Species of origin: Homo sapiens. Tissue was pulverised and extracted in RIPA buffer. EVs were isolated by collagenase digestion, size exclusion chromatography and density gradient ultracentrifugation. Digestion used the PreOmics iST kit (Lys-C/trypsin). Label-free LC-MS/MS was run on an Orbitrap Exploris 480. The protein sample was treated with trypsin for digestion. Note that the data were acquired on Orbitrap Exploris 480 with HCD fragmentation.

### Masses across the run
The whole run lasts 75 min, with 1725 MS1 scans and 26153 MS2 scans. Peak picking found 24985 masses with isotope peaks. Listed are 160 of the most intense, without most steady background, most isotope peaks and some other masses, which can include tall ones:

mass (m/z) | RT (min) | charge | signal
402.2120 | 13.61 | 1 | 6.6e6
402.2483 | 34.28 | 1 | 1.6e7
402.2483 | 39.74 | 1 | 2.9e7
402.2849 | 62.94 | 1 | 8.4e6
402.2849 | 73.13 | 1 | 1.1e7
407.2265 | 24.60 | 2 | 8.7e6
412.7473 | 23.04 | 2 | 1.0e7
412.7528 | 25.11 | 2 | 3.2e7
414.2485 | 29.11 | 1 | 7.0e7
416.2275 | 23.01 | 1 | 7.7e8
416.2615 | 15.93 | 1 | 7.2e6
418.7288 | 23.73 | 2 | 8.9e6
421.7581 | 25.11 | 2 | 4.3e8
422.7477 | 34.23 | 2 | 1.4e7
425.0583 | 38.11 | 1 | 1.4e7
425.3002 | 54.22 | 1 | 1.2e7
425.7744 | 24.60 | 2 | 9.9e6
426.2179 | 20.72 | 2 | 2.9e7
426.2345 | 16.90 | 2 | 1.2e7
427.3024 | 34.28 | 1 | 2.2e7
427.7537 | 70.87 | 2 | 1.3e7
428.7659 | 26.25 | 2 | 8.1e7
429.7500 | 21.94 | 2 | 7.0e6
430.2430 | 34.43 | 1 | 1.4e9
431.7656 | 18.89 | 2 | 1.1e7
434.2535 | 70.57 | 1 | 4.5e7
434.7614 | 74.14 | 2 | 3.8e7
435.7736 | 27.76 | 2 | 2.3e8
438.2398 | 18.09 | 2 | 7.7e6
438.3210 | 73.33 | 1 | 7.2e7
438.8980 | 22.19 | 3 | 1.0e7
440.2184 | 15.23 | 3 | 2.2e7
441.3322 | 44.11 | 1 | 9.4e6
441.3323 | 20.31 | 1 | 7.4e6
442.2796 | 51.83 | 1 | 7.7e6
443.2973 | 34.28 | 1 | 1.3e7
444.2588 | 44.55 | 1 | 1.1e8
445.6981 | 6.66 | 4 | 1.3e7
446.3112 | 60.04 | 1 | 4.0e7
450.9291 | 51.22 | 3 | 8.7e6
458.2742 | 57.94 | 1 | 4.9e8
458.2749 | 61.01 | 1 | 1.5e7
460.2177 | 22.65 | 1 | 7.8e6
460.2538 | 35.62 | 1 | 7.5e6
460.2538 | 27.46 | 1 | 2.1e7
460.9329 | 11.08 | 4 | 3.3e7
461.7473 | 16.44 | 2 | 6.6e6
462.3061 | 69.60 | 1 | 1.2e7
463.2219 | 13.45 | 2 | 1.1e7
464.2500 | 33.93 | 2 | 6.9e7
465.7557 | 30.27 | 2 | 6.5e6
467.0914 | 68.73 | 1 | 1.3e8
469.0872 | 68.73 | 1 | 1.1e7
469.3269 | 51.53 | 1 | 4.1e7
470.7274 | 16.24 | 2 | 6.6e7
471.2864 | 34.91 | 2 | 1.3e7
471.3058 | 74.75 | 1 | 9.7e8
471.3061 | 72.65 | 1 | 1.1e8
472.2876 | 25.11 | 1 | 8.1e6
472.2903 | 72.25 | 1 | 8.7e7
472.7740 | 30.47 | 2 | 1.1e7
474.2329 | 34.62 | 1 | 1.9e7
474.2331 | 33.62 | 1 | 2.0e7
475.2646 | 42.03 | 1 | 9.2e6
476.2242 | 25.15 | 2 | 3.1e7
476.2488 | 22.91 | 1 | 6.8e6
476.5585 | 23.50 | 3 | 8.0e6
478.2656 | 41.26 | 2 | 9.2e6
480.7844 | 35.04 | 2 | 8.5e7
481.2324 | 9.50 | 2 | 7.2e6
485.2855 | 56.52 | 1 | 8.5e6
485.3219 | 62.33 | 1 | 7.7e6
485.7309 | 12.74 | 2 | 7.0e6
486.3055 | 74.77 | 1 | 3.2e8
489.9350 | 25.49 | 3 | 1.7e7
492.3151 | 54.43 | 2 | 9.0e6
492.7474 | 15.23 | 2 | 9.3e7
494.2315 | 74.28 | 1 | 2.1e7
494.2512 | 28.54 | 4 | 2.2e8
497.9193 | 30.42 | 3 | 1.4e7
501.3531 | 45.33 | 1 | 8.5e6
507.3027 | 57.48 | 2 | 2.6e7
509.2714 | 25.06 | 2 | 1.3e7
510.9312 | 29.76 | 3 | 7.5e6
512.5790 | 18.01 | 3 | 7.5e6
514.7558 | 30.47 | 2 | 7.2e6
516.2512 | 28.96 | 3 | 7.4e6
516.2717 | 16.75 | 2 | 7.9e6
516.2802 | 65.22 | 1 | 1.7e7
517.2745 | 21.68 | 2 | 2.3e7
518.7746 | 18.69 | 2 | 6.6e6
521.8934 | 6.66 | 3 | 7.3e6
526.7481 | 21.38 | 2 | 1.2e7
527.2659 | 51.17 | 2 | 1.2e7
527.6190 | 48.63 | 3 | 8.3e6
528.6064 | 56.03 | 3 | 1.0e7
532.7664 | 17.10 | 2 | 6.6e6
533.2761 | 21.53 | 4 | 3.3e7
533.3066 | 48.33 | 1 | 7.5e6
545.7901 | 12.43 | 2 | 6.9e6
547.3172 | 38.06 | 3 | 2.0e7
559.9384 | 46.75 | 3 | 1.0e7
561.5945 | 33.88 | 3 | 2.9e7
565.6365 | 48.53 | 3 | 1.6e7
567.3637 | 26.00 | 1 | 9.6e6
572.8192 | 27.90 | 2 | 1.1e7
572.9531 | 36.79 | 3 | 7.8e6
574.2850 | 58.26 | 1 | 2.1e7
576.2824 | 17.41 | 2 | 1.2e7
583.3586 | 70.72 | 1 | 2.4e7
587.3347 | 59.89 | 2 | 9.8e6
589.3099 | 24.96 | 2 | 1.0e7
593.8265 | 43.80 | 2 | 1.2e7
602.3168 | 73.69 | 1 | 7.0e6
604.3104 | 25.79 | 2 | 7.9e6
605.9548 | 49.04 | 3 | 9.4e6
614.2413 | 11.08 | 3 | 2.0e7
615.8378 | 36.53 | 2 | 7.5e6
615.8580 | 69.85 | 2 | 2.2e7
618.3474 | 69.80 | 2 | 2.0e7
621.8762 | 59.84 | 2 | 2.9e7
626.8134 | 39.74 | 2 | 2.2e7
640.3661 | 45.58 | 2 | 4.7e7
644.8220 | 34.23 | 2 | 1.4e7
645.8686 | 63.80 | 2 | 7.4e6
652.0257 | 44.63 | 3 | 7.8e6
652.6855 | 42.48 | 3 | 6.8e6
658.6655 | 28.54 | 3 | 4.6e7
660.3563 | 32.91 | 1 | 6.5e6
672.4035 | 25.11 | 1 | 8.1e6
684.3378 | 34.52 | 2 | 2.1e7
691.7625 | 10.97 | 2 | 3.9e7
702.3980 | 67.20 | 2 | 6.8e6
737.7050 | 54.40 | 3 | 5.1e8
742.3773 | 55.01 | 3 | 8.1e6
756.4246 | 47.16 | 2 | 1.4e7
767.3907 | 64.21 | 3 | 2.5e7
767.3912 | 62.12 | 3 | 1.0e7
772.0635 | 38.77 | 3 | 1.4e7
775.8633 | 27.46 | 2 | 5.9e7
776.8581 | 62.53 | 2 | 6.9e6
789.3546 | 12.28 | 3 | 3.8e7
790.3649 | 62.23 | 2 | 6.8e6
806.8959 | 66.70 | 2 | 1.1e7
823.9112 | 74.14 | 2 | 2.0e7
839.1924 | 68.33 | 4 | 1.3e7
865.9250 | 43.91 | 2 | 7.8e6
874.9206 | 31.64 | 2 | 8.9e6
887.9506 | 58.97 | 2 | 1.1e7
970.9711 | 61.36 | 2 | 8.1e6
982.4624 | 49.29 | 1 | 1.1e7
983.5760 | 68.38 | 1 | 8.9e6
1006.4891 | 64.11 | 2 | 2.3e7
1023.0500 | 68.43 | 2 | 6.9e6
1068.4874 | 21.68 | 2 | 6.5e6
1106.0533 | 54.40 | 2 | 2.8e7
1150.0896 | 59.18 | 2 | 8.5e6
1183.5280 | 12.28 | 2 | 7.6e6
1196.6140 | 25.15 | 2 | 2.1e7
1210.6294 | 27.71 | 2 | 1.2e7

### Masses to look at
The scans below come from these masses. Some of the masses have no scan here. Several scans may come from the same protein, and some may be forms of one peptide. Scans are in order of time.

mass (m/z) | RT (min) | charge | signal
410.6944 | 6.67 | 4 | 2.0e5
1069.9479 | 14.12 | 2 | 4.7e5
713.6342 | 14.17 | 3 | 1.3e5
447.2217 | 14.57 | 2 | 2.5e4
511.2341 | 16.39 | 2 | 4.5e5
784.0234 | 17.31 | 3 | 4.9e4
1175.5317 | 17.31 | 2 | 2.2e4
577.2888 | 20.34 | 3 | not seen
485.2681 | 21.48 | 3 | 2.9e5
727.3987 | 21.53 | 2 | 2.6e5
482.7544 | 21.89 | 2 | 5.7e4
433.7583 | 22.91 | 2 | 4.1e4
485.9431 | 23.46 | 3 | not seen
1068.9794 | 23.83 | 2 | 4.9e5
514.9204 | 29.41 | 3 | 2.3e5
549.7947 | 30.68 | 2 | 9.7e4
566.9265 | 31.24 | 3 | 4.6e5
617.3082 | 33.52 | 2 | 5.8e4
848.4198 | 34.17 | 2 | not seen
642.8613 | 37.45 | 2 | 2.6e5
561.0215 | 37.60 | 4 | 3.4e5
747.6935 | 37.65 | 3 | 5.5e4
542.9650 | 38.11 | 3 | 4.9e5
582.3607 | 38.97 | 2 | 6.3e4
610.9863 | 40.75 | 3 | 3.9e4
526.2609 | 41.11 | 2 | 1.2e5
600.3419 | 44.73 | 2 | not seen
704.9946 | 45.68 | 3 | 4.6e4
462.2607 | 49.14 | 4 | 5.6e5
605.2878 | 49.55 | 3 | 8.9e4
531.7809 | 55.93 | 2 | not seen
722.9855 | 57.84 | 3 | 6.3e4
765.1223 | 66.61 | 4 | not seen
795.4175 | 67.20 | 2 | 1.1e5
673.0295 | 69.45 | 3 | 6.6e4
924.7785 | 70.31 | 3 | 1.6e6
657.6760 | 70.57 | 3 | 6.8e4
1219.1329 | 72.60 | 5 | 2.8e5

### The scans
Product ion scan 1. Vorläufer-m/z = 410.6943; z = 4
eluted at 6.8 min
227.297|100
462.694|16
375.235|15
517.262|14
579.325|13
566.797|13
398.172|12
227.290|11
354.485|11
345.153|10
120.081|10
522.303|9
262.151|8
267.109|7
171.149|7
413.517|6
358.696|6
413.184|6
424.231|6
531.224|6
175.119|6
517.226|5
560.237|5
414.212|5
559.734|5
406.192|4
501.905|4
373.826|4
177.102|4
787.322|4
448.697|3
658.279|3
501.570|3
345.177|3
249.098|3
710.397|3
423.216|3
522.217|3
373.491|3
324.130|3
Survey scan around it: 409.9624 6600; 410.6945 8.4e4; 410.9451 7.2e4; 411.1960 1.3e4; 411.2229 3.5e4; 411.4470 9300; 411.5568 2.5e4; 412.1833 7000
Peptide candidates:
  HEERQDEHGFISR (prob. 99%)
From: Alpha-crystallin B chain (CRYAB, P02511)
Matched peaks: immonium F (120.081), y1 (175.119), b2-H2O (249.098), y2 (262.151), b2 (267.109), int(EHG) (324.130), b8³⁺ (354.485), y6²⁺ (358.696), b9³⁺ (373.491), y3 (375.235), b6²⁺ (398.172), p-H2O⁴⁺ (406.192), y7-H2O²⁺ (414.212), y7²⁺ (423.216), b7²⁺ (462.694), y12³⁺ (501.570), y12³⁺ iso1 (501.905), b8-H2O²⁺ (522.217), y4 (522.303), b8²⁺ (531.224), b9²⁺ (559.734), b9²⁺ iso1 (560.237), y5 (579.325)

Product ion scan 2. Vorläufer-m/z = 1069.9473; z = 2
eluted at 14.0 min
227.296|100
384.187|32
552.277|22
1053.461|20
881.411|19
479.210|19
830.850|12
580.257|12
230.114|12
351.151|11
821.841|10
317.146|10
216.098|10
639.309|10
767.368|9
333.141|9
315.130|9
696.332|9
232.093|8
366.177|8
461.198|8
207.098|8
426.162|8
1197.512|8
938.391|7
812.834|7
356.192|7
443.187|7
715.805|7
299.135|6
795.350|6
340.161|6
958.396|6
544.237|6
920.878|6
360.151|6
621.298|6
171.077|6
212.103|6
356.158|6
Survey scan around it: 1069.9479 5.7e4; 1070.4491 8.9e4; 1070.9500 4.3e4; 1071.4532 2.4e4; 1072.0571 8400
Peptide candidates:
  APNTPASGANGDGSM(ox)SQTQSGST (prob. 99%)
From: Protease 1 (P15636, Achromobacter lyticus), a common contaminant
Matched peaks: y2 (207.098), int(PN) (212.103), int(NT) (216.098), int(QT) (230.114), int(SGS) (232.093), int(SQT-H2O) (299.135), int(SQT) (317.146), y4-H2O (333.141), y4 (351.151), a4 (356.192), int(QSGS) (360.151), b4-H2O (366.177), b4 (384.187), y5-H2O (461.198), y5 (479.210), b6 (552.277), y6 (580.257), b7-H2O (621.298), b7 (639.309), b8 (696.332), b9 (767.368), y8 (795.350), b10 (881.411), b12 (1053.461), b14 (1197.512)

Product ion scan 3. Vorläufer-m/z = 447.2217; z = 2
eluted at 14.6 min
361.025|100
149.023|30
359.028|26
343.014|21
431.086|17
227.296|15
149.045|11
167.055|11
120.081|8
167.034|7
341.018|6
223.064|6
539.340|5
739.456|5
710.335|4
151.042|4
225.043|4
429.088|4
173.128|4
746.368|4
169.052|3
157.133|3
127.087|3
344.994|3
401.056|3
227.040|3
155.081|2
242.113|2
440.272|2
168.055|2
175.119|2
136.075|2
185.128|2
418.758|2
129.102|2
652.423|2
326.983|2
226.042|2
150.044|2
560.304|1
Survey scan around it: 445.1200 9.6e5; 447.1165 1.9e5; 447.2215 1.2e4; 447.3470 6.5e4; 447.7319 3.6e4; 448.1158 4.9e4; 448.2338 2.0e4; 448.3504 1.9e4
Peptide candidates:
  FGEIQGDK (prob. 55%)
From: Protein-glutamine gamma-glutamyltransferase 2 (TGM2, P21980), if the peptide is right
Matched peaks: immonium F (120.081), y1-H2O (129.102), y5 (560.304), y7 (746.368)

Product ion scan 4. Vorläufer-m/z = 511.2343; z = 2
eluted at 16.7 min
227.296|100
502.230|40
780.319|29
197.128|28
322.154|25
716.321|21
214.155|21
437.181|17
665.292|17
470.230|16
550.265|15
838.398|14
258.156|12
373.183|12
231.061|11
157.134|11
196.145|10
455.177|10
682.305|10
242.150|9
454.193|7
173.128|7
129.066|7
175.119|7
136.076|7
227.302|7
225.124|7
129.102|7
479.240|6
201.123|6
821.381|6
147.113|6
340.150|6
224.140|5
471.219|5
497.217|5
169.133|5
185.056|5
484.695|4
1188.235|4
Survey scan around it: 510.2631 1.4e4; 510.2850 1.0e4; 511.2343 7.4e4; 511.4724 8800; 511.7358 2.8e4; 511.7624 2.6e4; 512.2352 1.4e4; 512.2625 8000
Peptide candidates:
  QLDDLN(deam)M(ox)R (prob. 99%)
From: Utrophin (UTRN, P46939)
Matched peaks: y1 (175.119), a2 (214.155), b2-H2O (224.140), b2-NH3 (225.124), int(DD) (231.061), b2 (242.150), y2-CH4SO (258.156), y2 (322.154), b3-NH3 (340.150), y3-CH4SO (373.183), y3 (437.181), b4-H2O (454.193), b4-NH3 (455.177), p-H2O²⁺ (502.230), y4 (550.265), y5 (665.292), b6-H2O (682.305), y6-CH4SO (716.321), y6 (780.319)

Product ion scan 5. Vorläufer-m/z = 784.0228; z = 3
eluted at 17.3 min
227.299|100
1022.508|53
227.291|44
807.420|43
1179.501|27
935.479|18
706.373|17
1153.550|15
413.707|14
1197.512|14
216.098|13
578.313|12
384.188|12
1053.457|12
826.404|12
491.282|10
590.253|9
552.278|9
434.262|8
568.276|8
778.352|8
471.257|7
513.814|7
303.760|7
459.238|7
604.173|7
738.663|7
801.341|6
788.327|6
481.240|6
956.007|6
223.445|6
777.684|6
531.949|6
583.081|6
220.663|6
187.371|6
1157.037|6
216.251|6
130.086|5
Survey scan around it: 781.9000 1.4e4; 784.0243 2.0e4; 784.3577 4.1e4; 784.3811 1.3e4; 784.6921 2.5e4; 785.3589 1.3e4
Relative to scan 2, this peptide measures about 211.17 Da heavier. The peaks in common include scan 2's b4, b6, b12 and b14.
Peptide candidates:
  APNTPASGANGDGSMSQTQSGSTVK (prob. 99%)
From: Protease 1 (P15636, Achromobacter lyticus), a common contaminant
Matched peaks: y1-NH3 (130.086), int(NT) (216.098), b4 (384.188), y4 (434.262), y9-H2O²⁺ (459.238), b5 (481.240), y5 (491.282), b6 (552.278), y11-H2O²⁺ (568.276), y6 (578.313), y7 (706.373), p-NH3³⁺ (778.352), y8 (807.420), y9 (935.479), y10 (1022.508), b12 (1053.457), y11 (1153.550), b14-H2O (1179.501), b14 (1197.512)

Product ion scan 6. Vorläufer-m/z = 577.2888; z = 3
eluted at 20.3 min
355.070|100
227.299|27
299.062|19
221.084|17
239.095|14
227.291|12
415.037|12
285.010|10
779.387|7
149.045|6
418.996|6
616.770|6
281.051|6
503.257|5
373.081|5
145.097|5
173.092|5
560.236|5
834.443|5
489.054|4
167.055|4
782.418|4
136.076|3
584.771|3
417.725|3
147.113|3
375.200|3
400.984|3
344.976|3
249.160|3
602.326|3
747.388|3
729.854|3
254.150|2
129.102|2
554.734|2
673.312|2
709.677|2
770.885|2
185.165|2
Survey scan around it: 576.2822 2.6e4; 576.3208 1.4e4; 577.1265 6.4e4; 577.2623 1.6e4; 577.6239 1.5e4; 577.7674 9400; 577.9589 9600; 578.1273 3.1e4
Peptide candidates:
  ATVILHSGSDM(ox)VQAER (prob. 90%)
From: Complement C3 (C3, P01024)
Matched peaks: a2 (145.097), b2 (173.092), b3-H2O (254.150), y3 (375.200), y4 (503.257), y11-CH4SO²⁺ (584.771), y5 (602.326), y11²⁺ (616.770), y12²⁺ (673.312), y13²⁺ (729.854), y14-CH4SO²⁺ (747.388), y14²⁺ (779.387)

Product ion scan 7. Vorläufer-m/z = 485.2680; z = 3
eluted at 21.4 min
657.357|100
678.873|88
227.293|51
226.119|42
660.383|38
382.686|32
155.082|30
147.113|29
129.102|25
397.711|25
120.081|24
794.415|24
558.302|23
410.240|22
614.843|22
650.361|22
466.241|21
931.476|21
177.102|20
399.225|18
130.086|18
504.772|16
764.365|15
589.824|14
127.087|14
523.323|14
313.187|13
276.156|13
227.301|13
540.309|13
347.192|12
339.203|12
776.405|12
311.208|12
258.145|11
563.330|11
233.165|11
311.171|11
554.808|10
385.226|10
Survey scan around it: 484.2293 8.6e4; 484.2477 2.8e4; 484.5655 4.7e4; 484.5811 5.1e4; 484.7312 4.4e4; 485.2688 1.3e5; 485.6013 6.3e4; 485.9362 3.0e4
Peptide candidates:
  PGAIAIHHPNVAEK (prob. 99%)
From: Protease 1 (P15636, Achromobacter lyticus), a common contaminant
Matched peaks: a2 (127.087), y1-H2O (129.102), y1-NH3 (130.086), y1 (147.113), b2 (155.082), b3 (226.119), y2-H2O (258.145), y2 (276.156), int(PNV) (311.171), a4 (311.208), int(GAIA) (313.187), b4 (339.203), y3 (347.192), y7²⁺ (397.711), b8²⁺ (399.225), b5 (410.240), y8²⁺ (466.241), b10²⁺ (504.772), b6 (523.323), y10²⁺ (558.302), b12²⁺ (589.824), y11²⁺ (614.843), y12²⁺ (650.361), y6 (657.357), b7 (660.383), y13²⁺ (678.873), y7-H2O (776.405), y7 (794.415), y8 (931.476)

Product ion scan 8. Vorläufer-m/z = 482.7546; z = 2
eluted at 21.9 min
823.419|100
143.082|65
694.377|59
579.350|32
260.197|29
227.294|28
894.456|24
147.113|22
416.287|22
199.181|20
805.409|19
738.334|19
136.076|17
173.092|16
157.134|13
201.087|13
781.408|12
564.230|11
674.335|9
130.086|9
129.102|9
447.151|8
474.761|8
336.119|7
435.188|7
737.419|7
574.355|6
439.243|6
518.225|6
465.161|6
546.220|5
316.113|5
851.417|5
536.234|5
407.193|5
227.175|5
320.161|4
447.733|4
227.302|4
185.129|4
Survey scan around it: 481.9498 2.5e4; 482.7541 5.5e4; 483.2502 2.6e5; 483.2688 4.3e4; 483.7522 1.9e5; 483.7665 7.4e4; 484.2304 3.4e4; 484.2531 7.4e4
Peptide candidates:
  IISIM(ox)DEK (prob. 90%)
From: Pregnancy zone protein (PZP, P20742)
Matched peaks: y1-H2O (129.102), y1-NH3 (130.086), y1 (147.113), a2 (199.181), b2 (227.175), y6-CH4SO (674.335), y6 (738.334), y7 (851.417)

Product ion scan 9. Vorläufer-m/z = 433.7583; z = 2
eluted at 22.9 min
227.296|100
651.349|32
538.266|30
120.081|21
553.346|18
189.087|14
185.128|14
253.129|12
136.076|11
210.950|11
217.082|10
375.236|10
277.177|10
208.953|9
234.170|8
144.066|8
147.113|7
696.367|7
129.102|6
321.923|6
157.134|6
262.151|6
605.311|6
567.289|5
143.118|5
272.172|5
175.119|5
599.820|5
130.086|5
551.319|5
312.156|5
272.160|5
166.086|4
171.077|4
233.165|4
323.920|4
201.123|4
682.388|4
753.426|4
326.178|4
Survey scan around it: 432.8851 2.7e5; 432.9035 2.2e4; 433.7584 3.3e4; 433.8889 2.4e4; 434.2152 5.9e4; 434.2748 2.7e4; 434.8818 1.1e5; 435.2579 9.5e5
Peptide candidates:
  LAEPLAPR (prob. 98%)
From: Beta-1,3-N-acetylglucosaminyltransferase lunatic fringe (LFNG, Q8NES3)
Matched peaks: a2 (157.134), y1 (175.119), b2 (185.128), y2 (272.172), y5²⁺ (277.177), y3-NH3 (326.178), y5 (553.346), y6 (682.388), y7 (753.426)

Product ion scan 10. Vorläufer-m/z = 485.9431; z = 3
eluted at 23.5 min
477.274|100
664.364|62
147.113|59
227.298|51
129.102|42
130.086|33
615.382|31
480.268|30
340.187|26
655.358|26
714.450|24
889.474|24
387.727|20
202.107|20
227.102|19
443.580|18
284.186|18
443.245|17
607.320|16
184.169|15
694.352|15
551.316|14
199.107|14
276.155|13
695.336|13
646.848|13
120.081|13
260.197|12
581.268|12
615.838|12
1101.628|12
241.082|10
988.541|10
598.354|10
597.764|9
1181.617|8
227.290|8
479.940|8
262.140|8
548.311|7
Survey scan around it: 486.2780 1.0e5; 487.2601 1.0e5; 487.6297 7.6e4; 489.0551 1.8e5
Peptide candidates:
  KPELVN(deam)GRLSVDK (prob. 98%)
From: C4b-binding protein alpha chain (C4BPA, P04003)
Matched peaks: y1-H2O (129.102), y1-NH3 (130.086), y1 (147.113), int(PE-CO) (199.107), int(PE) (227.102), y2 (262.140), int(PEL) (340.187), y7²⁺ (387.727), y12³⁺ (443.245), y12³⁺ iso1 (443.580), p-H2O³⁺ (479.940), p-NH3³⁺ (480.268), b10²⁺ (548.311), y10²⁺ (551.316), y11-NH3²⁺ (607.320), y11²⁺ (615.838), b12-NH3²⁺ (646.848), b12²⁺ (655.358), y12²⁺ (664.364), y8 (889.474), y9 (988.541), y10 (1101.628)

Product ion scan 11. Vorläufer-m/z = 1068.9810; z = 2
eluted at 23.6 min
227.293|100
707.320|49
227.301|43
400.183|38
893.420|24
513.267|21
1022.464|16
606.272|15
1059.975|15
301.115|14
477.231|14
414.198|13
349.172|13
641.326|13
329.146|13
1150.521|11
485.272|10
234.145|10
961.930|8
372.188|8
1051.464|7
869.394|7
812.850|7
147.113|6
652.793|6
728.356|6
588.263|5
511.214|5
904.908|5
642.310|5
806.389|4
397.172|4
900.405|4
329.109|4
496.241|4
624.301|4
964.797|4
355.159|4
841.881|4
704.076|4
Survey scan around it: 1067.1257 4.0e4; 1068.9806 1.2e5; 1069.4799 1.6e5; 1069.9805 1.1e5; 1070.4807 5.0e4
Peptide candidates:
  VDNALQSGN(deam)SQESVTEQDSK (prob. 90%)
  VDNALQ(deam)SGNSQESVTEQDSK (prob. 5%)
From: Immunoglobulin kappa light chain (P0DOX7) (or a close relative)
Matched peaks for the first candidate: y1 (147.113), y2 (234.145), int(DNA) (301.115), b3 (329.146), y3 (349.172), a4 (372.188), b4 (400.183), int(DNAL) (414.198), y4 (477.231), a5 (485.272), b5-NH3 (496.241), b5 (513.267), y5-H2O (588.263), y5 (606.272), b6-NH3 (624.301), b6 (641.326), y6 (707.320), b7 (728.356), y7 (806.389), y15²⁺ (812.850), y16²⁺ (869.394), y8 (893.420), b9 (900.405), y17²⁺ (904.908), y18²⁺ (961.930), y9 (1022.464), p-H2O²⁺ (1059.975), y10 (1150.521)

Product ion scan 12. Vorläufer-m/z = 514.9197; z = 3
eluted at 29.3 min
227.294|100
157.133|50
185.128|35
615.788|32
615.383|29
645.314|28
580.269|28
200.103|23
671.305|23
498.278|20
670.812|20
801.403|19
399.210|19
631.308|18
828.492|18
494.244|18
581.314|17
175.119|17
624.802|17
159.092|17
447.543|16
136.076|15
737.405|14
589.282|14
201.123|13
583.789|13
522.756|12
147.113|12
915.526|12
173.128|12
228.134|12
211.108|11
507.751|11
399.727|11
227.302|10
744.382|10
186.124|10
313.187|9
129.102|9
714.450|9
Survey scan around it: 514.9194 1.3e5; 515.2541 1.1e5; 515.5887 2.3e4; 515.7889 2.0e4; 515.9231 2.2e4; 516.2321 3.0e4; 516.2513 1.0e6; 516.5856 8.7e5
Peptide candidates:
  LAQAN(deam)GWGVM(ox)VSHR (prob. 99%)
From: Alpha-enolase (ENO1, P06733)
Matched peaks: a2 (157.133), immonium W (159.092), y1 (175.119), b2 (185.128), int(AQ) (200.103), b3 (313.187), y3 (399.210), y8²⁺ (494.244), y4 (498.278), y9²⁺ (522.756), y10²⁺ (580.269), y5-CH4SO (581.314), y11-CH4SO²⁺ (583.789), y11²⁺ (615.788), y5 (645.314), y12-H2O²⁺ (670.812), y12-NH3²⁺ (671.305), y7-CH4SO (737.405), y6 (744.382), y7 (801.403)

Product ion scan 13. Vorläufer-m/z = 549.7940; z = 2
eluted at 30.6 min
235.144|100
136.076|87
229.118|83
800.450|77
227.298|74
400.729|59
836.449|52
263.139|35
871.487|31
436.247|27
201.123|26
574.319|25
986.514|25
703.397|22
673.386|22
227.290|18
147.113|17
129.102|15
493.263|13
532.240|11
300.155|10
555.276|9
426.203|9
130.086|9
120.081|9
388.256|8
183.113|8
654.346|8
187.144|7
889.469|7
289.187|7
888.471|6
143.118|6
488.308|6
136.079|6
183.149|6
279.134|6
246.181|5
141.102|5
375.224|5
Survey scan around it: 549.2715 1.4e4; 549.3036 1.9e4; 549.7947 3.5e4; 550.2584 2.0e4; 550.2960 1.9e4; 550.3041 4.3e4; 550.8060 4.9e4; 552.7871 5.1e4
Peptide candidates:
  YVYVADVAAK (prob. 99%)
From: Serum paraoxonase/lactonase 3 (PON3, Q15166)
Matched peaks: y1-H2O (129.102), y1-NH3 (130.086), immonium Y (136.076), y1 (147.113), y2-NH3 (201.123), a2 (235.144), b2 (263.139), y3 (289.187), y4 (388.256), b3 (426.203), y6 (574.319), y7 (673.386), y8 (836.449)

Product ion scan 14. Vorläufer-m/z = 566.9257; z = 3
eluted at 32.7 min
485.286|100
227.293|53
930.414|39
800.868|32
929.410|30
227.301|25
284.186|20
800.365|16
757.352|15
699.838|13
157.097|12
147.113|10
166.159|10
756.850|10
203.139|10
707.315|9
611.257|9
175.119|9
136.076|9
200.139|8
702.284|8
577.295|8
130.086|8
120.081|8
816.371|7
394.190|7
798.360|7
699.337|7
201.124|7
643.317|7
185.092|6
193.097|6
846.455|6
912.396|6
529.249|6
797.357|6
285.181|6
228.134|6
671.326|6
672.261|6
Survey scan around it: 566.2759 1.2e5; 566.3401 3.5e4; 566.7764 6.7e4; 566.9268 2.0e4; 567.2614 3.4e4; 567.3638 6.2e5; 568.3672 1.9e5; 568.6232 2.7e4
Peptide candidates:
  DWHGVP(ox)GQVDAAM(ox)AGR (prob. 20%)
  DW(ox)HGVPGQVDAAM(ox)AGR (prob. 10%)
  DWH(ox)GVPGQVDAAM(ox)AGR (prob. 5%)
From: Vitronectin (VTN, P04004), if the peptide is right
Matched peaks for the first candidate: y1 (175.119), y7-CH4SO (643.317), y14²⁺ (699.337), y7 (707.315)

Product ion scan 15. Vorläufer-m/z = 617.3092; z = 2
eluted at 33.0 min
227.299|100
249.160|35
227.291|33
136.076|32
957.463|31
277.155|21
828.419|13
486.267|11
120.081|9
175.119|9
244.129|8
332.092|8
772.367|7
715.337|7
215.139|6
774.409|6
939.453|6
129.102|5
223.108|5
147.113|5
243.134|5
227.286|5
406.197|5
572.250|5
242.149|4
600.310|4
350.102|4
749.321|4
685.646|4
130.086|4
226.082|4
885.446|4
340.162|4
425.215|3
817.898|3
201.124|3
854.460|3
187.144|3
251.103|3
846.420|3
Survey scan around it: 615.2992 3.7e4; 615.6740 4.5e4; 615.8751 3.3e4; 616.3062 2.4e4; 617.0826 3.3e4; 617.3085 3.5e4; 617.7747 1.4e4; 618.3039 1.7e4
Peptide candidates:
  YLELDNPAGNK (prob. 99%)
From: Complement component C7 (C7, P10643)
Matched peaks: y1-H2O (129.102), y1-NH3 (130.086), immonium Y (136.076), y1 (147.113), int(LE-CO) (215.139), int(LE) (243.134), y2-NH3 (244.129), a2 (249.160), b2 (277.155), int(NPAG) (340.162), b3 (406.197), y5 (486.267), y6 (600.310), y7 (715.337), y8 (828.419), y9-H2O (939.453), y9 (957.463)

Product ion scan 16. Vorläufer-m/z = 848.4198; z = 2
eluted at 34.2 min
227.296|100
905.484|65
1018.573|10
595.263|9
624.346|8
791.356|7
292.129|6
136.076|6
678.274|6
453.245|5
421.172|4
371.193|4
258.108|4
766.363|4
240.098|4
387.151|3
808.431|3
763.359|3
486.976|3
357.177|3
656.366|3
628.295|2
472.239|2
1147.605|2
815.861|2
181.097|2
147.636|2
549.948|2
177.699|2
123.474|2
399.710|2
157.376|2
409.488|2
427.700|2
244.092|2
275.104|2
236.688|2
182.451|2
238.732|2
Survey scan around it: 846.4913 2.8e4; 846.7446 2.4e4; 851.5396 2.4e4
Peptide candidates:
  YQEQELPPSPPSAPR (prob. 99%)
From: Ras-related protein R-Ras (RRAS, P10301)
Matched peaks: immonium Y (136.076), int(QE-H2O) (240.098), int(QE) (258.108), b2-NH3 (275.104), b2 (292.129), int(QEL) (371.193), int(EQE) (387.151), b3 (421.172), y9²⁺ (453.245), y6 (624.346), b5 (678.274), a6 (763.359), b6 (791.356), y8 (808.431), y9 (905.484), y10 (1018.573), y11 (1147.605)

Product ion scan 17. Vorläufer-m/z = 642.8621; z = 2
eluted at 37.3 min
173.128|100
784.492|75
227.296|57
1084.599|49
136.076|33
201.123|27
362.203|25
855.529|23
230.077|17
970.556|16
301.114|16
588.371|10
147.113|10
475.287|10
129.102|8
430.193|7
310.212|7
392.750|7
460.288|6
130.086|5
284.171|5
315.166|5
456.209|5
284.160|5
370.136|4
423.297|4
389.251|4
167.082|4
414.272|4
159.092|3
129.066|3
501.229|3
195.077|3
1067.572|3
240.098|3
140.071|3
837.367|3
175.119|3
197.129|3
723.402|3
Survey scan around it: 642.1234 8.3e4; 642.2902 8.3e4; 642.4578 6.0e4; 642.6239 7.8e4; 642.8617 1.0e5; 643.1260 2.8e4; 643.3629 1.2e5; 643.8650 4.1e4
Peptide candidates:
  SINDAPVLISQK (prob. 99%)
From: Complement component C9 (C9, P02748)
Matched peaks: y1-H2O (129.102), y1-NH3 (130.086), y1 (147.113), a2 (173.128), int(PV) (197.129), b2 (201.123), int(ND) (230.077), int(NDA) (301.114), int(PVL) (310.212), b3 (315.166), y3 (362.203), y7²⁺ (392.750), int(PVLI) (423.297), b4 (430.193), y4 (475.287), b5 (501.229), y5 (588.371), y7 (784.492), y8 (855.529), y9 (970.556), y10-NH3 (1067.572), y10 (1084.599)

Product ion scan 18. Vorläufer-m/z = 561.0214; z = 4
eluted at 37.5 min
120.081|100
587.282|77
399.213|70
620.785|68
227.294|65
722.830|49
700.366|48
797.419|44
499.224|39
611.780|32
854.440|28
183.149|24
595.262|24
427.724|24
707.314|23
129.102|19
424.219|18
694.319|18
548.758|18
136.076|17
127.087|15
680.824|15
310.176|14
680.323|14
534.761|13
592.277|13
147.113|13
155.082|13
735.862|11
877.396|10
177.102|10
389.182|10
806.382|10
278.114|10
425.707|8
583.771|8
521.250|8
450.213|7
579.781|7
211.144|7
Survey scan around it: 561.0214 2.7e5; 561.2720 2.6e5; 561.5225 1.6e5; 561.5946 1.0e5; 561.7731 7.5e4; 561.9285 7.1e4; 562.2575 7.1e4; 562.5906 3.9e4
Peptide candidates:
  KPDVSHGEM(ox)VSGFGPIYNYK (prob. 99%)
From: C4b-binding protein alpha chain (C4BPA, P04003)
Matched peaks: immonium F (120.081), int(GP-CO) (127.087), y1-H2O (129.102), immonium Y (136.076), y1 (147.113), int(GP) (155.082), int(PI-CO) (183.149), int(PI) (211.144), int(YN) (278.114), y2 (310.176), y6²⁺ (399.213), y3 (424.219), b8²⁺ (425.707), y7²⁺ (427.724), b9²⁺ (499.224), b10²⁺ (548.758), y4 (587.282), b11²⁺ (592.277), b12-H2O²⁺ (611.780), b12²⁺ (620.785), b13²⁺ (694.319), y5 (700.366), b14²⁺ (722.830), y6 (797.419), y7 (854.440)

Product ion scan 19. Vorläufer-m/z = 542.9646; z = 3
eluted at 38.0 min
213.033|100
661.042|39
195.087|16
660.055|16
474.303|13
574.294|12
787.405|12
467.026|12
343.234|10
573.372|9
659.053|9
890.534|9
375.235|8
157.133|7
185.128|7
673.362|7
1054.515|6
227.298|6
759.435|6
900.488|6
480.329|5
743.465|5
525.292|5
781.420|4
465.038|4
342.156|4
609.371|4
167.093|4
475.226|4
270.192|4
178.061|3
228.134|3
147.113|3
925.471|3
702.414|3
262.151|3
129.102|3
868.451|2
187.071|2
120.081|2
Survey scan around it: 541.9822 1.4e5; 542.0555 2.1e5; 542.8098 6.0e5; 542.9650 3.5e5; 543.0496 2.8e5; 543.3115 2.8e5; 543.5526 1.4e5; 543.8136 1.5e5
Peptide candidates:
  RIPIEDGSGEVVLSR (prob. 99%)
From: Complement C3 (C3, P01024)
Matched peaks: y2 (262.151), b2 (270.192), y3 (375.235), y4 (474.303), b4 (480.329), y5 (573.372), b5 (609.371), y6 (702.414), y7 (759.435), b7 (781.420), b8 (868.451), b9 (925.471), b10 (1054.515)
Likely interfering peptide: GHFSISIPVK [z=2] - y1 (147.113), b2 (195.087), b3 (342.156), y3 (343.234), y7 (743.465), y8 (890.534)

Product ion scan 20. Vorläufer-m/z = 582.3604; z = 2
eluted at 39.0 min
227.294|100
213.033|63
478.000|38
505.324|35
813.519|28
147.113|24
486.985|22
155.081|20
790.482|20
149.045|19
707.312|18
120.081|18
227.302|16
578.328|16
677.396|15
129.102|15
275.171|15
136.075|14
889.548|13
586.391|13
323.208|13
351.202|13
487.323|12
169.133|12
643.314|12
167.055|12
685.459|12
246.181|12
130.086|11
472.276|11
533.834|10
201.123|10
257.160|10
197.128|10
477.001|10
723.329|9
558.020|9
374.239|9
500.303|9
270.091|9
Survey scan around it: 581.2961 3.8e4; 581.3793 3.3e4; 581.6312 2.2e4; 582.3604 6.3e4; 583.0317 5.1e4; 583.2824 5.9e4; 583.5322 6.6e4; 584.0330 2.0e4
Peptide candidates:
  PGPVQVVLVQK (prob. 99%)
From: Atlastin-3 (ATL3, Q6DD88)
Matched peaks: y1-H2O (129.102), y1-NH3 (130.086), y1 (147.113), b2 (155.081), y2-H2O (257.160), y2 (275.171), a4 (323.208), b4 (351.202), y3 (374.239), y4 (487.323), y9²⁺ (505.324), y10²⁺ (533.834), b6 (578.328), y5 (586.391), b7 (677.396), y6 (685.459), b8 (790.482), y7 (813.519), b9 (889.548)

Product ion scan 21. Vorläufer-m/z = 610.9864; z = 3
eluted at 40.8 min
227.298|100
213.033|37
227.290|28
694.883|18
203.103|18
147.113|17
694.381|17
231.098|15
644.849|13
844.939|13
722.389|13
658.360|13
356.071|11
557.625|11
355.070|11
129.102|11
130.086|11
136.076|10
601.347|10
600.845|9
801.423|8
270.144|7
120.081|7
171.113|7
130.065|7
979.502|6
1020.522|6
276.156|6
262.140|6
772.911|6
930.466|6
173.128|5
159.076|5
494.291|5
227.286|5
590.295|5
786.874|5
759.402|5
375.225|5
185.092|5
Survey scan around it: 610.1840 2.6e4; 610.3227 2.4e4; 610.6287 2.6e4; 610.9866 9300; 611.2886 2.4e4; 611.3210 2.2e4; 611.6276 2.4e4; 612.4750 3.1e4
Peptide candidates:
  AASGTQN(deam)NVLRGEPFIR (prob. 75%)
  AASGTQNN(deam)VLRGEPFIR (prob. 15%)
From: Complement component C7 (C7, P10643)
Matched peaks for the first candidate: immonium F (120.081), y8²⁺ (494.291), y10²⁺ (600.845), y10²⁺ iso1 (601.347), y11²⁺ (658.360), y12²⁺ (722.389), y13²⁺ (772.911), y14²⁺ (801.423), y15²⁺ (844.939)

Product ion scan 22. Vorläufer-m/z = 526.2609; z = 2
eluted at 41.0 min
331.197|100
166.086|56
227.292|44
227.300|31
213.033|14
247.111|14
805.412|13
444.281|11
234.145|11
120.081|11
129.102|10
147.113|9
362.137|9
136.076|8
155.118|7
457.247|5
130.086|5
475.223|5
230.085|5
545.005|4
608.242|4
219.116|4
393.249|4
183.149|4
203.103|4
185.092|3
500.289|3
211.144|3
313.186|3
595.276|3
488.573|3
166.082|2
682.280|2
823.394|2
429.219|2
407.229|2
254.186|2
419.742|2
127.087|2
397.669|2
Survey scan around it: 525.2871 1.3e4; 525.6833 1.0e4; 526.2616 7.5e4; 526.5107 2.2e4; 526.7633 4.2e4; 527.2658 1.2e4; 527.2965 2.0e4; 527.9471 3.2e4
Peptide candidates:
  VM(ox)PIC(triox)LPSK (prob. 90%)
From: Haptoglobin-related protein (HPR, P00739) (or a close relative)
Matched peaks: y1-H2O (129.102), y1-NH3 (130.086), y1 (147.113), int(PI-CO) (183.149), int(PS) (185.092), int(PI) (211.144), a2 (219.116), y2 (234.145), b2 (247.111), y3-H2O (313.186), y3 (331.197), int(PIC(triox)) (362.137), b4-CH4SO (393.249), y4 (444.281), b4 (457.247), int(PIC(triox)L) (475.223), y5 (595.276), b5 (608.242), y7 (805.412)

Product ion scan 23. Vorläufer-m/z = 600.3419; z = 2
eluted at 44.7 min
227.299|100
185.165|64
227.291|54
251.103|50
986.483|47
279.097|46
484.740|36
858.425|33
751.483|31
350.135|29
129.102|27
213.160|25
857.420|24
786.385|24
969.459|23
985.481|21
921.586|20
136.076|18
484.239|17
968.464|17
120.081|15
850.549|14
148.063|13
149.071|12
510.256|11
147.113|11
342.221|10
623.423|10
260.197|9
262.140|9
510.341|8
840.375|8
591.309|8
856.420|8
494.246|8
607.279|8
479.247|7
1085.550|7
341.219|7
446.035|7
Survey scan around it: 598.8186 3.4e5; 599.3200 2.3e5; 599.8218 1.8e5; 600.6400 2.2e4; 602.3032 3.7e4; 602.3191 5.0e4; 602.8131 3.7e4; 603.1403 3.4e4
Peptide candidates:
  DYAVQIHILK (prob. 99%)
From: Netrin-1 (NTN1, O95631)
Matched peaks: y1-H2O (129.102), immonium Y (136.076), y1 (147.113), a2 (251.103), y2 (260.197), b2 (279.097), int(VQI) (341.219), b3 (350.135), y4 (510.341), y5 (623.423), y6 (751.483), y7 (850.549), y8 (921.586)

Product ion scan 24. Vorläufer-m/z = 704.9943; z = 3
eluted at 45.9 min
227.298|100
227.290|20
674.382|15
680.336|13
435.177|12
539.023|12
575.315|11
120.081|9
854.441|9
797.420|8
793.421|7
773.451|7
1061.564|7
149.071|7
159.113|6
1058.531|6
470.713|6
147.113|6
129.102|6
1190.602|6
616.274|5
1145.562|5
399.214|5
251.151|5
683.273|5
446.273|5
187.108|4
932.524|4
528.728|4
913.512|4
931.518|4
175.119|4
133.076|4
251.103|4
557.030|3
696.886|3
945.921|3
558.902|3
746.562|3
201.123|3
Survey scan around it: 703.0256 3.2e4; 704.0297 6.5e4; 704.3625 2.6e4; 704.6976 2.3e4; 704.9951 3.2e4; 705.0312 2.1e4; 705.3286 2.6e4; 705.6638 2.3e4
Against scan 18, the neutral mass is about 128.10 Da lighter. Recurring here: that scan's y1, y6, y6²⁺ and y7. Shifted by that mass, divided by the ion's charge: that scan's b9²⁺ to 435.177 (b8²⁺ here).
Peptide candidates:
  PDVSHGEM(ox)VSGFGPIYNYK (prob. 80%)
  P(ox)DVSHGEMVSGFGPIYNYK (prob. 5%)
From: C4b-binding protein alpha chain (C4BPA, P04003)
Matched peaks for the first candidate: immonium F (120.081), y1-H2O (129.102), y1 (147.113), y6²⁺ (399.214), b8²⁺ (435.177), y6 (797.420), y7 (854.441), y9 (1058.531), y10 (1145.562)

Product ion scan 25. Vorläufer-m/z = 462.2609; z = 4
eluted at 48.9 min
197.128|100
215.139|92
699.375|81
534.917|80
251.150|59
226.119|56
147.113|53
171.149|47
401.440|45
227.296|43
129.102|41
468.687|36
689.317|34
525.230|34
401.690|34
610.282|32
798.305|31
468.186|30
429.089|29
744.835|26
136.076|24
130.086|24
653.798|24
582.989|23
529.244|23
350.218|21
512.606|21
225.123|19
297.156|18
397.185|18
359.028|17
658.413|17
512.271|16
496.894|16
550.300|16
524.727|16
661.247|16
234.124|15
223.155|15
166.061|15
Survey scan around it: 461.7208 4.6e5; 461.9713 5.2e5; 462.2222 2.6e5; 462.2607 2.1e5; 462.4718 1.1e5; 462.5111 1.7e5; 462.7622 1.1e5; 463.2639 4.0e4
Peptide candidates:
  VVLHPN(deam)YHQVDIGLIK (prob. 55%)
  VVLHPNYHQ(deam)VDIGLIK (prob. 15%)
From: Haptoglobin-related protein (HPR, P00739), if the peptide is right
Matched peaks for the first candidate: y1-H2O (129.102), y1-NH3 (130.086), immonium Y (136.076), y1 (147.113), a2 (171.149), int(VLH) (350.218), y13³⁺ (512.271), y13³⁺ iso1 (512.606), y15³⁺ (582.989), y6 (658.413), y12²⁺ (699.375)

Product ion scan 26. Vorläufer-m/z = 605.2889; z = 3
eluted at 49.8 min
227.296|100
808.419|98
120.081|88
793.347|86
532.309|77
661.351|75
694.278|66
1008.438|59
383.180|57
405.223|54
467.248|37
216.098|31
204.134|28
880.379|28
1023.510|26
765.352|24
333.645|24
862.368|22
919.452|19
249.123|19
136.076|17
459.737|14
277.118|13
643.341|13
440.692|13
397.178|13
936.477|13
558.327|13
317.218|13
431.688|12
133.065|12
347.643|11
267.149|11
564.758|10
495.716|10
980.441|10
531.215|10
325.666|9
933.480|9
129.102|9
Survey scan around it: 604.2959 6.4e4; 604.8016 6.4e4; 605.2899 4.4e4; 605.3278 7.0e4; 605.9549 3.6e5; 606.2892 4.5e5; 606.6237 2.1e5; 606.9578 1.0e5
Peptide candidates: no confident match

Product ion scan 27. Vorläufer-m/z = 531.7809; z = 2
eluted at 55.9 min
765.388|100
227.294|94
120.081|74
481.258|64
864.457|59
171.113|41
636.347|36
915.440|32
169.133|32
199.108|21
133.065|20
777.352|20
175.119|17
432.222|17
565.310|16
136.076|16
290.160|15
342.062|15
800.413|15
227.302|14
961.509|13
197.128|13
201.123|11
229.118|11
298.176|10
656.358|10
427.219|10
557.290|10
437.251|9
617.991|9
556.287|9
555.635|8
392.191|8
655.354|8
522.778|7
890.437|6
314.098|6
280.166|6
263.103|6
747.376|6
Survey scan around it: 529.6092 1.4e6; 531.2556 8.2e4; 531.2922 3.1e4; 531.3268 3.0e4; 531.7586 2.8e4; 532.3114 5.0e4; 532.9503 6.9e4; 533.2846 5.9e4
Peptide candidates:
  TPVEAQYVR (prob. 99%)
From: Lactadherin (MFGE8, Q08431)
Matched peaks: immonium Y (136.076), int(PV-CO) (169.133), a2 (171.113), y1 (175.119), int(PV) (197.128), b2 (199.108), int(VE-CO) (201.123), int(VE) (229.118), b3-H2O (280.166), b3 (298.176), b4 (427.219), y3 (437.251), y8²⁺ (481.258), p-H2O²⁺ (522.778), y4 (565.310), y5 (636.347), y6-H2O (747.376), y6 (765.388), y7 (864.457), y8 (961.509)

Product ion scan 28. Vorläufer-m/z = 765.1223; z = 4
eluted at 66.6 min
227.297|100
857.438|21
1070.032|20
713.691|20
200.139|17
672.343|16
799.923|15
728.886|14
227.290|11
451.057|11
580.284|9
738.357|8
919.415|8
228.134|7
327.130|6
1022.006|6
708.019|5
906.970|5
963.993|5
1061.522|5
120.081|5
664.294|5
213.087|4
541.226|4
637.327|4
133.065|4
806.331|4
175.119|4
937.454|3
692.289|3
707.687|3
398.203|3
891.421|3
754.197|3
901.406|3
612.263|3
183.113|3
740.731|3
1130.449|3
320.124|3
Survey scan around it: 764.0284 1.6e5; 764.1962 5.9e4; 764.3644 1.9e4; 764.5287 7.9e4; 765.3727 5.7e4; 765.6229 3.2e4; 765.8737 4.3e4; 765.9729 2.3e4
Peptide candidates:
  NISDGFDGIPDNVDAALALPAHSYSGRER (prob. 90%)
From: Vitronectin (VTN, P04004)
Matched peaks: immonium F (120.081), y1 (175.119), a2 (200.139), int(PD) (213.087), b2 (228.134), int(DGF) (320.124), int(PDN) (327.130), int(PDNVD) (541.226), y10²⁺ (580.284), int(PDNVDA) (612.263), y12²⁺ (672.343), y20³⁺ (713.691), y13²⁺ (728.886), y15²⁺ (799.923), b8 (806.331), y16²⁺ (857.438), a9 (891.421), b9-H2O (901.406), y17²⁺ (906.970), b9 (919.415), y18²⁺ (963.993), y20-NH3²⁺ (1061.522), y20²⁺ (1070.032)

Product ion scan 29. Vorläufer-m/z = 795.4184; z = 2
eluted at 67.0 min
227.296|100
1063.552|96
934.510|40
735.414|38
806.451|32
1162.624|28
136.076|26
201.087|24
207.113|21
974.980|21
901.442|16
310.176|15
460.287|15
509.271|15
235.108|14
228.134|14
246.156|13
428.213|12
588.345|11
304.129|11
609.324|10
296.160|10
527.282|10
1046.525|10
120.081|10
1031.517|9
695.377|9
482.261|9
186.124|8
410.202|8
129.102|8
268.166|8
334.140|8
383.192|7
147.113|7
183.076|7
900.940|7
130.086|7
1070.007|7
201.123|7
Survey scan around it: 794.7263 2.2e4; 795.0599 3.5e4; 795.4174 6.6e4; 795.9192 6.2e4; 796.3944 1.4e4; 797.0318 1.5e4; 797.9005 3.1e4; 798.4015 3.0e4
Peptide candidates:
  EAINVEQAFQTIAR (prob. 99%)
From: Ras-related protein Rab-7a (RAB7A, P51149)
Matched peaks: immonium F (120.081), b2-H2O (183.076), b2 (201.087), int(IN) (228.134), y2 (246.156), b3-H2O (296.160), b4-H2O (410.202), b4 (428.213), y4 (460.287), b5-H2O (509.271), b5 (527.282), y5 (588.345), y12²⁺ (695.377), y6 (735.414), y7 (806.451), y8 (934.510), y9-NH3 (1046.525), y9 (1063.552), y10 (1162.624)

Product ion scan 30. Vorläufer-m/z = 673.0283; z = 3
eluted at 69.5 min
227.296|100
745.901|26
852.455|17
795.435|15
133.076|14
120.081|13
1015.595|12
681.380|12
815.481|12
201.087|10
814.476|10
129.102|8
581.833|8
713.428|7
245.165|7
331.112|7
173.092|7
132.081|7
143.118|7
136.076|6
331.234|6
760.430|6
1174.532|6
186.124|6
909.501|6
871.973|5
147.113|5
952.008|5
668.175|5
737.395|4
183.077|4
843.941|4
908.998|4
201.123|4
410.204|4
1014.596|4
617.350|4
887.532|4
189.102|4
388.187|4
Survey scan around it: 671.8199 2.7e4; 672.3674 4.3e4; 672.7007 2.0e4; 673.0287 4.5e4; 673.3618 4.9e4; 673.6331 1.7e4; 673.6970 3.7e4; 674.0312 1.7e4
Against scan 29, this peptide measures about 427.24 Da heavier. Recurring here: that scan's b2. Moved by the same mass, divided by the ion's charge: that scan's y4 to 887.532 (y8 here), y5 to 1015.595 (y9 here), y12²⁺ to 908.998 (y16²⁺ here).
Peptide candidates:
  EAINVEQAFQTIARN(deam)ALK (prob. 95%)
From: Ras-related protein Rab-7a (RAB7A, P51149)
Matched peaks: immonium F (120.081), y1-H2O (129.102), y1 (147.113), a2 (173.092), b2-H2O (183.077), b2 (201.087), y3 (331.234), b4-H2O (410.204), y10²⁺ (581.833), y11²⁺ (617.350), y12²⁺ (681.380), y13-NH3²⁺ (737.395), y13²⁺ (745.901), y14²⁺ (795.435), y15²⁺ (852.455), y8 (887.532), y16²⁺ (908.998), y16²⁺ iso1 (909.501), y9 (1015.595)

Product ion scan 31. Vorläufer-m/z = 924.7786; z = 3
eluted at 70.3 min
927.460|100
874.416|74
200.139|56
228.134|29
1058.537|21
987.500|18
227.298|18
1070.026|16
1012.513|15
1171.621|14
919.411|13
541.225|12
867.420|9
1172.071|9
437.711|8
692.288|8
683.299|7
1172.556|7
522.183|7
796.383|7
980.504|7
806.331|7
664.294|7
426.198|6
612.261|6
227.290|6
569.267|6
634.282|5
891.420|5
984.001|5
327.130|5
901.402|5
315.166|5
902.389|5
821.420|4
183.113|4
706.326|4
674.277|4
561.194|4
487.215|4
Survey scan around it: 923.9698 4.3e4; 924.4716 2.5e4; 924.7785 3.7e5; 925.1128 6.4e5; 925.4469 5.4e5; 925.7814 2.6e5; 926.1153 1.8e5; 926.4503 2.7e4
Compared with scan 28, this peptide measures about 285.15 Da lighter. Recurring here: scan 28's b2, b8 and b9. Shifted by that mass, divided by the ion's charge: that scan's y10²⁺ to 437.711 (y8²⁺ here), y18²⁺ to 821.420 (y16²⁺ here), y20²⁺ to 927.460 (y18²⁺ here).
Peptide candidates:
  NISDGFDGIPDNVDAALALPAHSYSGR (prob. 99%)
From: Vitronectin (VTN, P04004)
Matched peaks: a2 (200.139), b2 (228.134), b3 (315.166), int(PDN) (327.130), int(PDNV) (426.198), y8²⁺ (437.711), b5 (487.215), int(PDNVD) (541.225), y5 (569.267), int(PDNVDA) (612.261), b6 (634.282), y6 (706.326), b8 (806.331), y16²⁺ (821.420), y8 (874.416), a9 (891.420), b9-H2O (901.402), b9-NH3 (902.389), b9 (919.411), y18²⁺ (927.460), y19²⁺ (984.001), y9 (987.500), y20²⁺ (1012.513), y10 (1058.537), y21²⁺ (1070.026), y11 (1171.621), y23²⁺ (1172.071)

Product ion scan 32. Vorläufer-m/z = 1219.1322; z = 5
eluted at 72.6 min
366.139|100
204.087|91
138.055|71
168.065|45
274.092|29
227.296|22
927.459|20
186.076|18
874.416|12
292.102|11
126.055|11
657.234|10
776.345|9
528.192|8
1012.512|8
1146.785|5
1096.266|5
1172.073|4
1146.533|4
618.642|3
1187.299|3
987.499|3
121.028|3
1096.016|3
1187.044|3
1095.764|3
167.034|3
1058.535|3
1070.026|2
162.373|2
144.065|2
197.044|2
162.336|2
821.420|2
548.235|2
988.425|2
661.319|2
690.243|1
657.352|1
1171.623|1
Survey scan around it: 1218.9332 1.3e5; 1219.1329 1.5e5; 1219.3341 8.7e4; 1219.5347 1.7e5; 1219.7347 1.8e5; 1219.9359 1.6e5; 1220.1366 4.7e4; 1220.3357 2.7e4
Peptide candidates: none found

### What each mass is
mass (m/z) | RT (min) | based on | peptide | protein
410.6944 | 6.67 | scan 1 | HEERQDEHGFISR | CRYAB
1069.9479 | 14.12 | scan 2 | APNTPASGANGDGSM(ox)SQTQSGST | Protease 1 (P15636) of Achromobacter lyticus, a contaminant
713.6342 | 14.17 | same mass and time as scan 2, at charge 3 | APNTPASGANGDGSM(ox)SQTQSGST | Protease 1 (P15636) of Achromobacter lyticus, a contaminant
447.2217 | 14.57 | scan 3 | FGEIQGDK (uncertain) | TGM2, if the peptide is right
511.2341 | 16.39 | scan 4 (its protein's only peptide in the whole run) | QLDDLN(deam)M(ox)R | UTRN (rests on one peptide)
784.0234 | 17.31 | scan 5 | APNTPASGANGDGSMSQTQSGSTVK | Protease 1 (P15636) of Achromobacter lyticus, a contaminant
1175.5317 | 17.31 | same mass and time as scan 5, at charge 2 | APNTPASGANGDGSMSQTQSGSTVK | Protease 1 (P15636) of Achromobacter lyticus, a contaminant
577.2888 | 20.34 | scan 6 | ATVILHSGSDM(ox)VQAER | C3
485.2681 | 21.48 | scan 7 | PGAIAIHHPNVAEK | Protease 1 (P15636) of Achromobacter lyticus, a contaminant
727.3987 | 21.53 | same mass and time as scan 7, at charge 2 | PGAIAIHHPNVAEK | Protease 1 (P15636) of Achromobacter lyticus, a contaminant
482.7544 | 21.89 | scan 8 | IISIM(ox)DEK | PZP
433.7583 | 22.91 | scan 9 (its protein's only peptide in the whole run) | LAEPLAPR | LFNG (rests on one peptide)
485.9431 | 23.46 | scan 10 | KPELVN(deam)GRLSVDK | C4BPA
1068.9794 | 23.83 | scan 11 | VDNALQSGN(deam)SQESVTEQDSK (site uncertain) | Immunoglobulin kappa light chain (P0DOX7) (or a close relative)
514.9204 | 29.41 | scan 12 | LAQAN(deam)GWGVM(ox)VSHR | ENO1
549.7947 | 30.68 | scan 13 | YVYVADVAAK | PON3
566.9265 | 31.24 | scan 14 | DWHGVP(ox)GQVDAAM(ox)AGR (only a guess) | VTN, if the peptide is right
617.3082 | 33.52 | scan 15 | YLELDNPAGNK | C7
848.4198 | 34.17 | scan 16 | YQEQELPPSPPSAPR | RRAS
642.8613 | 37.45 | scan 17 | SINDAPVLISQK | C9
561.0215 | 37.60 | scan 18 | KPDVSHGEM(ox)VSGFGPIYNYK | C4BPA
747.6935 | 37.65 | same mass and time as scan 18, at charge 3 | KPDVSHGEM(ox)VSGFGPIYNYK | C4BPA
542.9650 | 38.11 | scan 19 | RIPIEDGSGEVVLSR | C3
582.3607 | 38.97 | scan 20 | PGPVQVVLVQK | ATL3
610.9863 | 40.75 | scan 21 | AASGTQN(deam)NVLRGEPFIR (site uncertain) | C7
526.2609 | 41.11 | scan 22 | VM(ox)PIC(triox)LPSK | HPR (or a close relative)
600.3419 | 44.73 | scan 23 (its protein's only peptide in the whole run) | DYAVQIHILK | NTN1 (rests on one peptide)
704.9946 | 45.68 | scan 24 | PDVSHGEM(ox)VSGFGPIYNYK (site uncertain) | C4BPA
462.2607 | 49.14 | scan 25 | VVLHPN(deam)YHQVDIGLIK (uncertain) | HPR, if the peptide is right
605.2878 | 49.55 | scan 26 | unknown | -
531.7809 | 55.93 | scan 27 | TPVEAQYVR | MFGE8
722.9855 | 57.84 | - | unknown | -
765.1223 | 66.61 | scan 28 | NISDGFDGIPDNVDAALALPAHSYSGRER | VTN
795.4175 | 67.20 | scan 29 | EAINVEQAFQTIAR | RAB7A
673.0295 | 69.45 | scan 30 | EAINVEQAFQTIARN(deam)ALK | RAB7A
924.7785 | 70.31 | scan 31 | NISDGFDGIPDNVDAALALPAHSYSGR | VTN
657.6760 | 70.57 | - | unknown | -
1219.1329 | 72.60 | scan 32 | unknown | -

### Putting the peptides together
- Scans 2, 5 and 7: 3 peptides of Protease 1 (P15636, Achromobacter lyticus), a common contaminant. These scans cover residues 287-311 and 347-360 of its 653 residues.
- Scans 6 and 19: 2 peptides of Complement C3 (C3, P01024). These scans cover residues 290-304 and 328-343 of its 1663 residues.
- Scans 10, 18 and 24: 3 peptides of C4b-binding protein alpha chain (C4BPA, P04003). These scans cover residues 241-260 and 486-498 of its 597 residues.
- Scans 15 and 21: 2 peptides of Complement component C7 (C7, P10643). These scans cover residues 362-378 and 390-400 of its 843 residues.
- Scans 28 and 31: 2 peptides of Vitronectin (VTN, P04004). These scans cover residues 242-270 of its 478 residues. Scan 14 may belong here too.
- Scans 29 and 30: 2 peptides of Ras-related protein Rab-7a (RAB7A, P51149). These scans cover residues 158-175 of its 207 residues.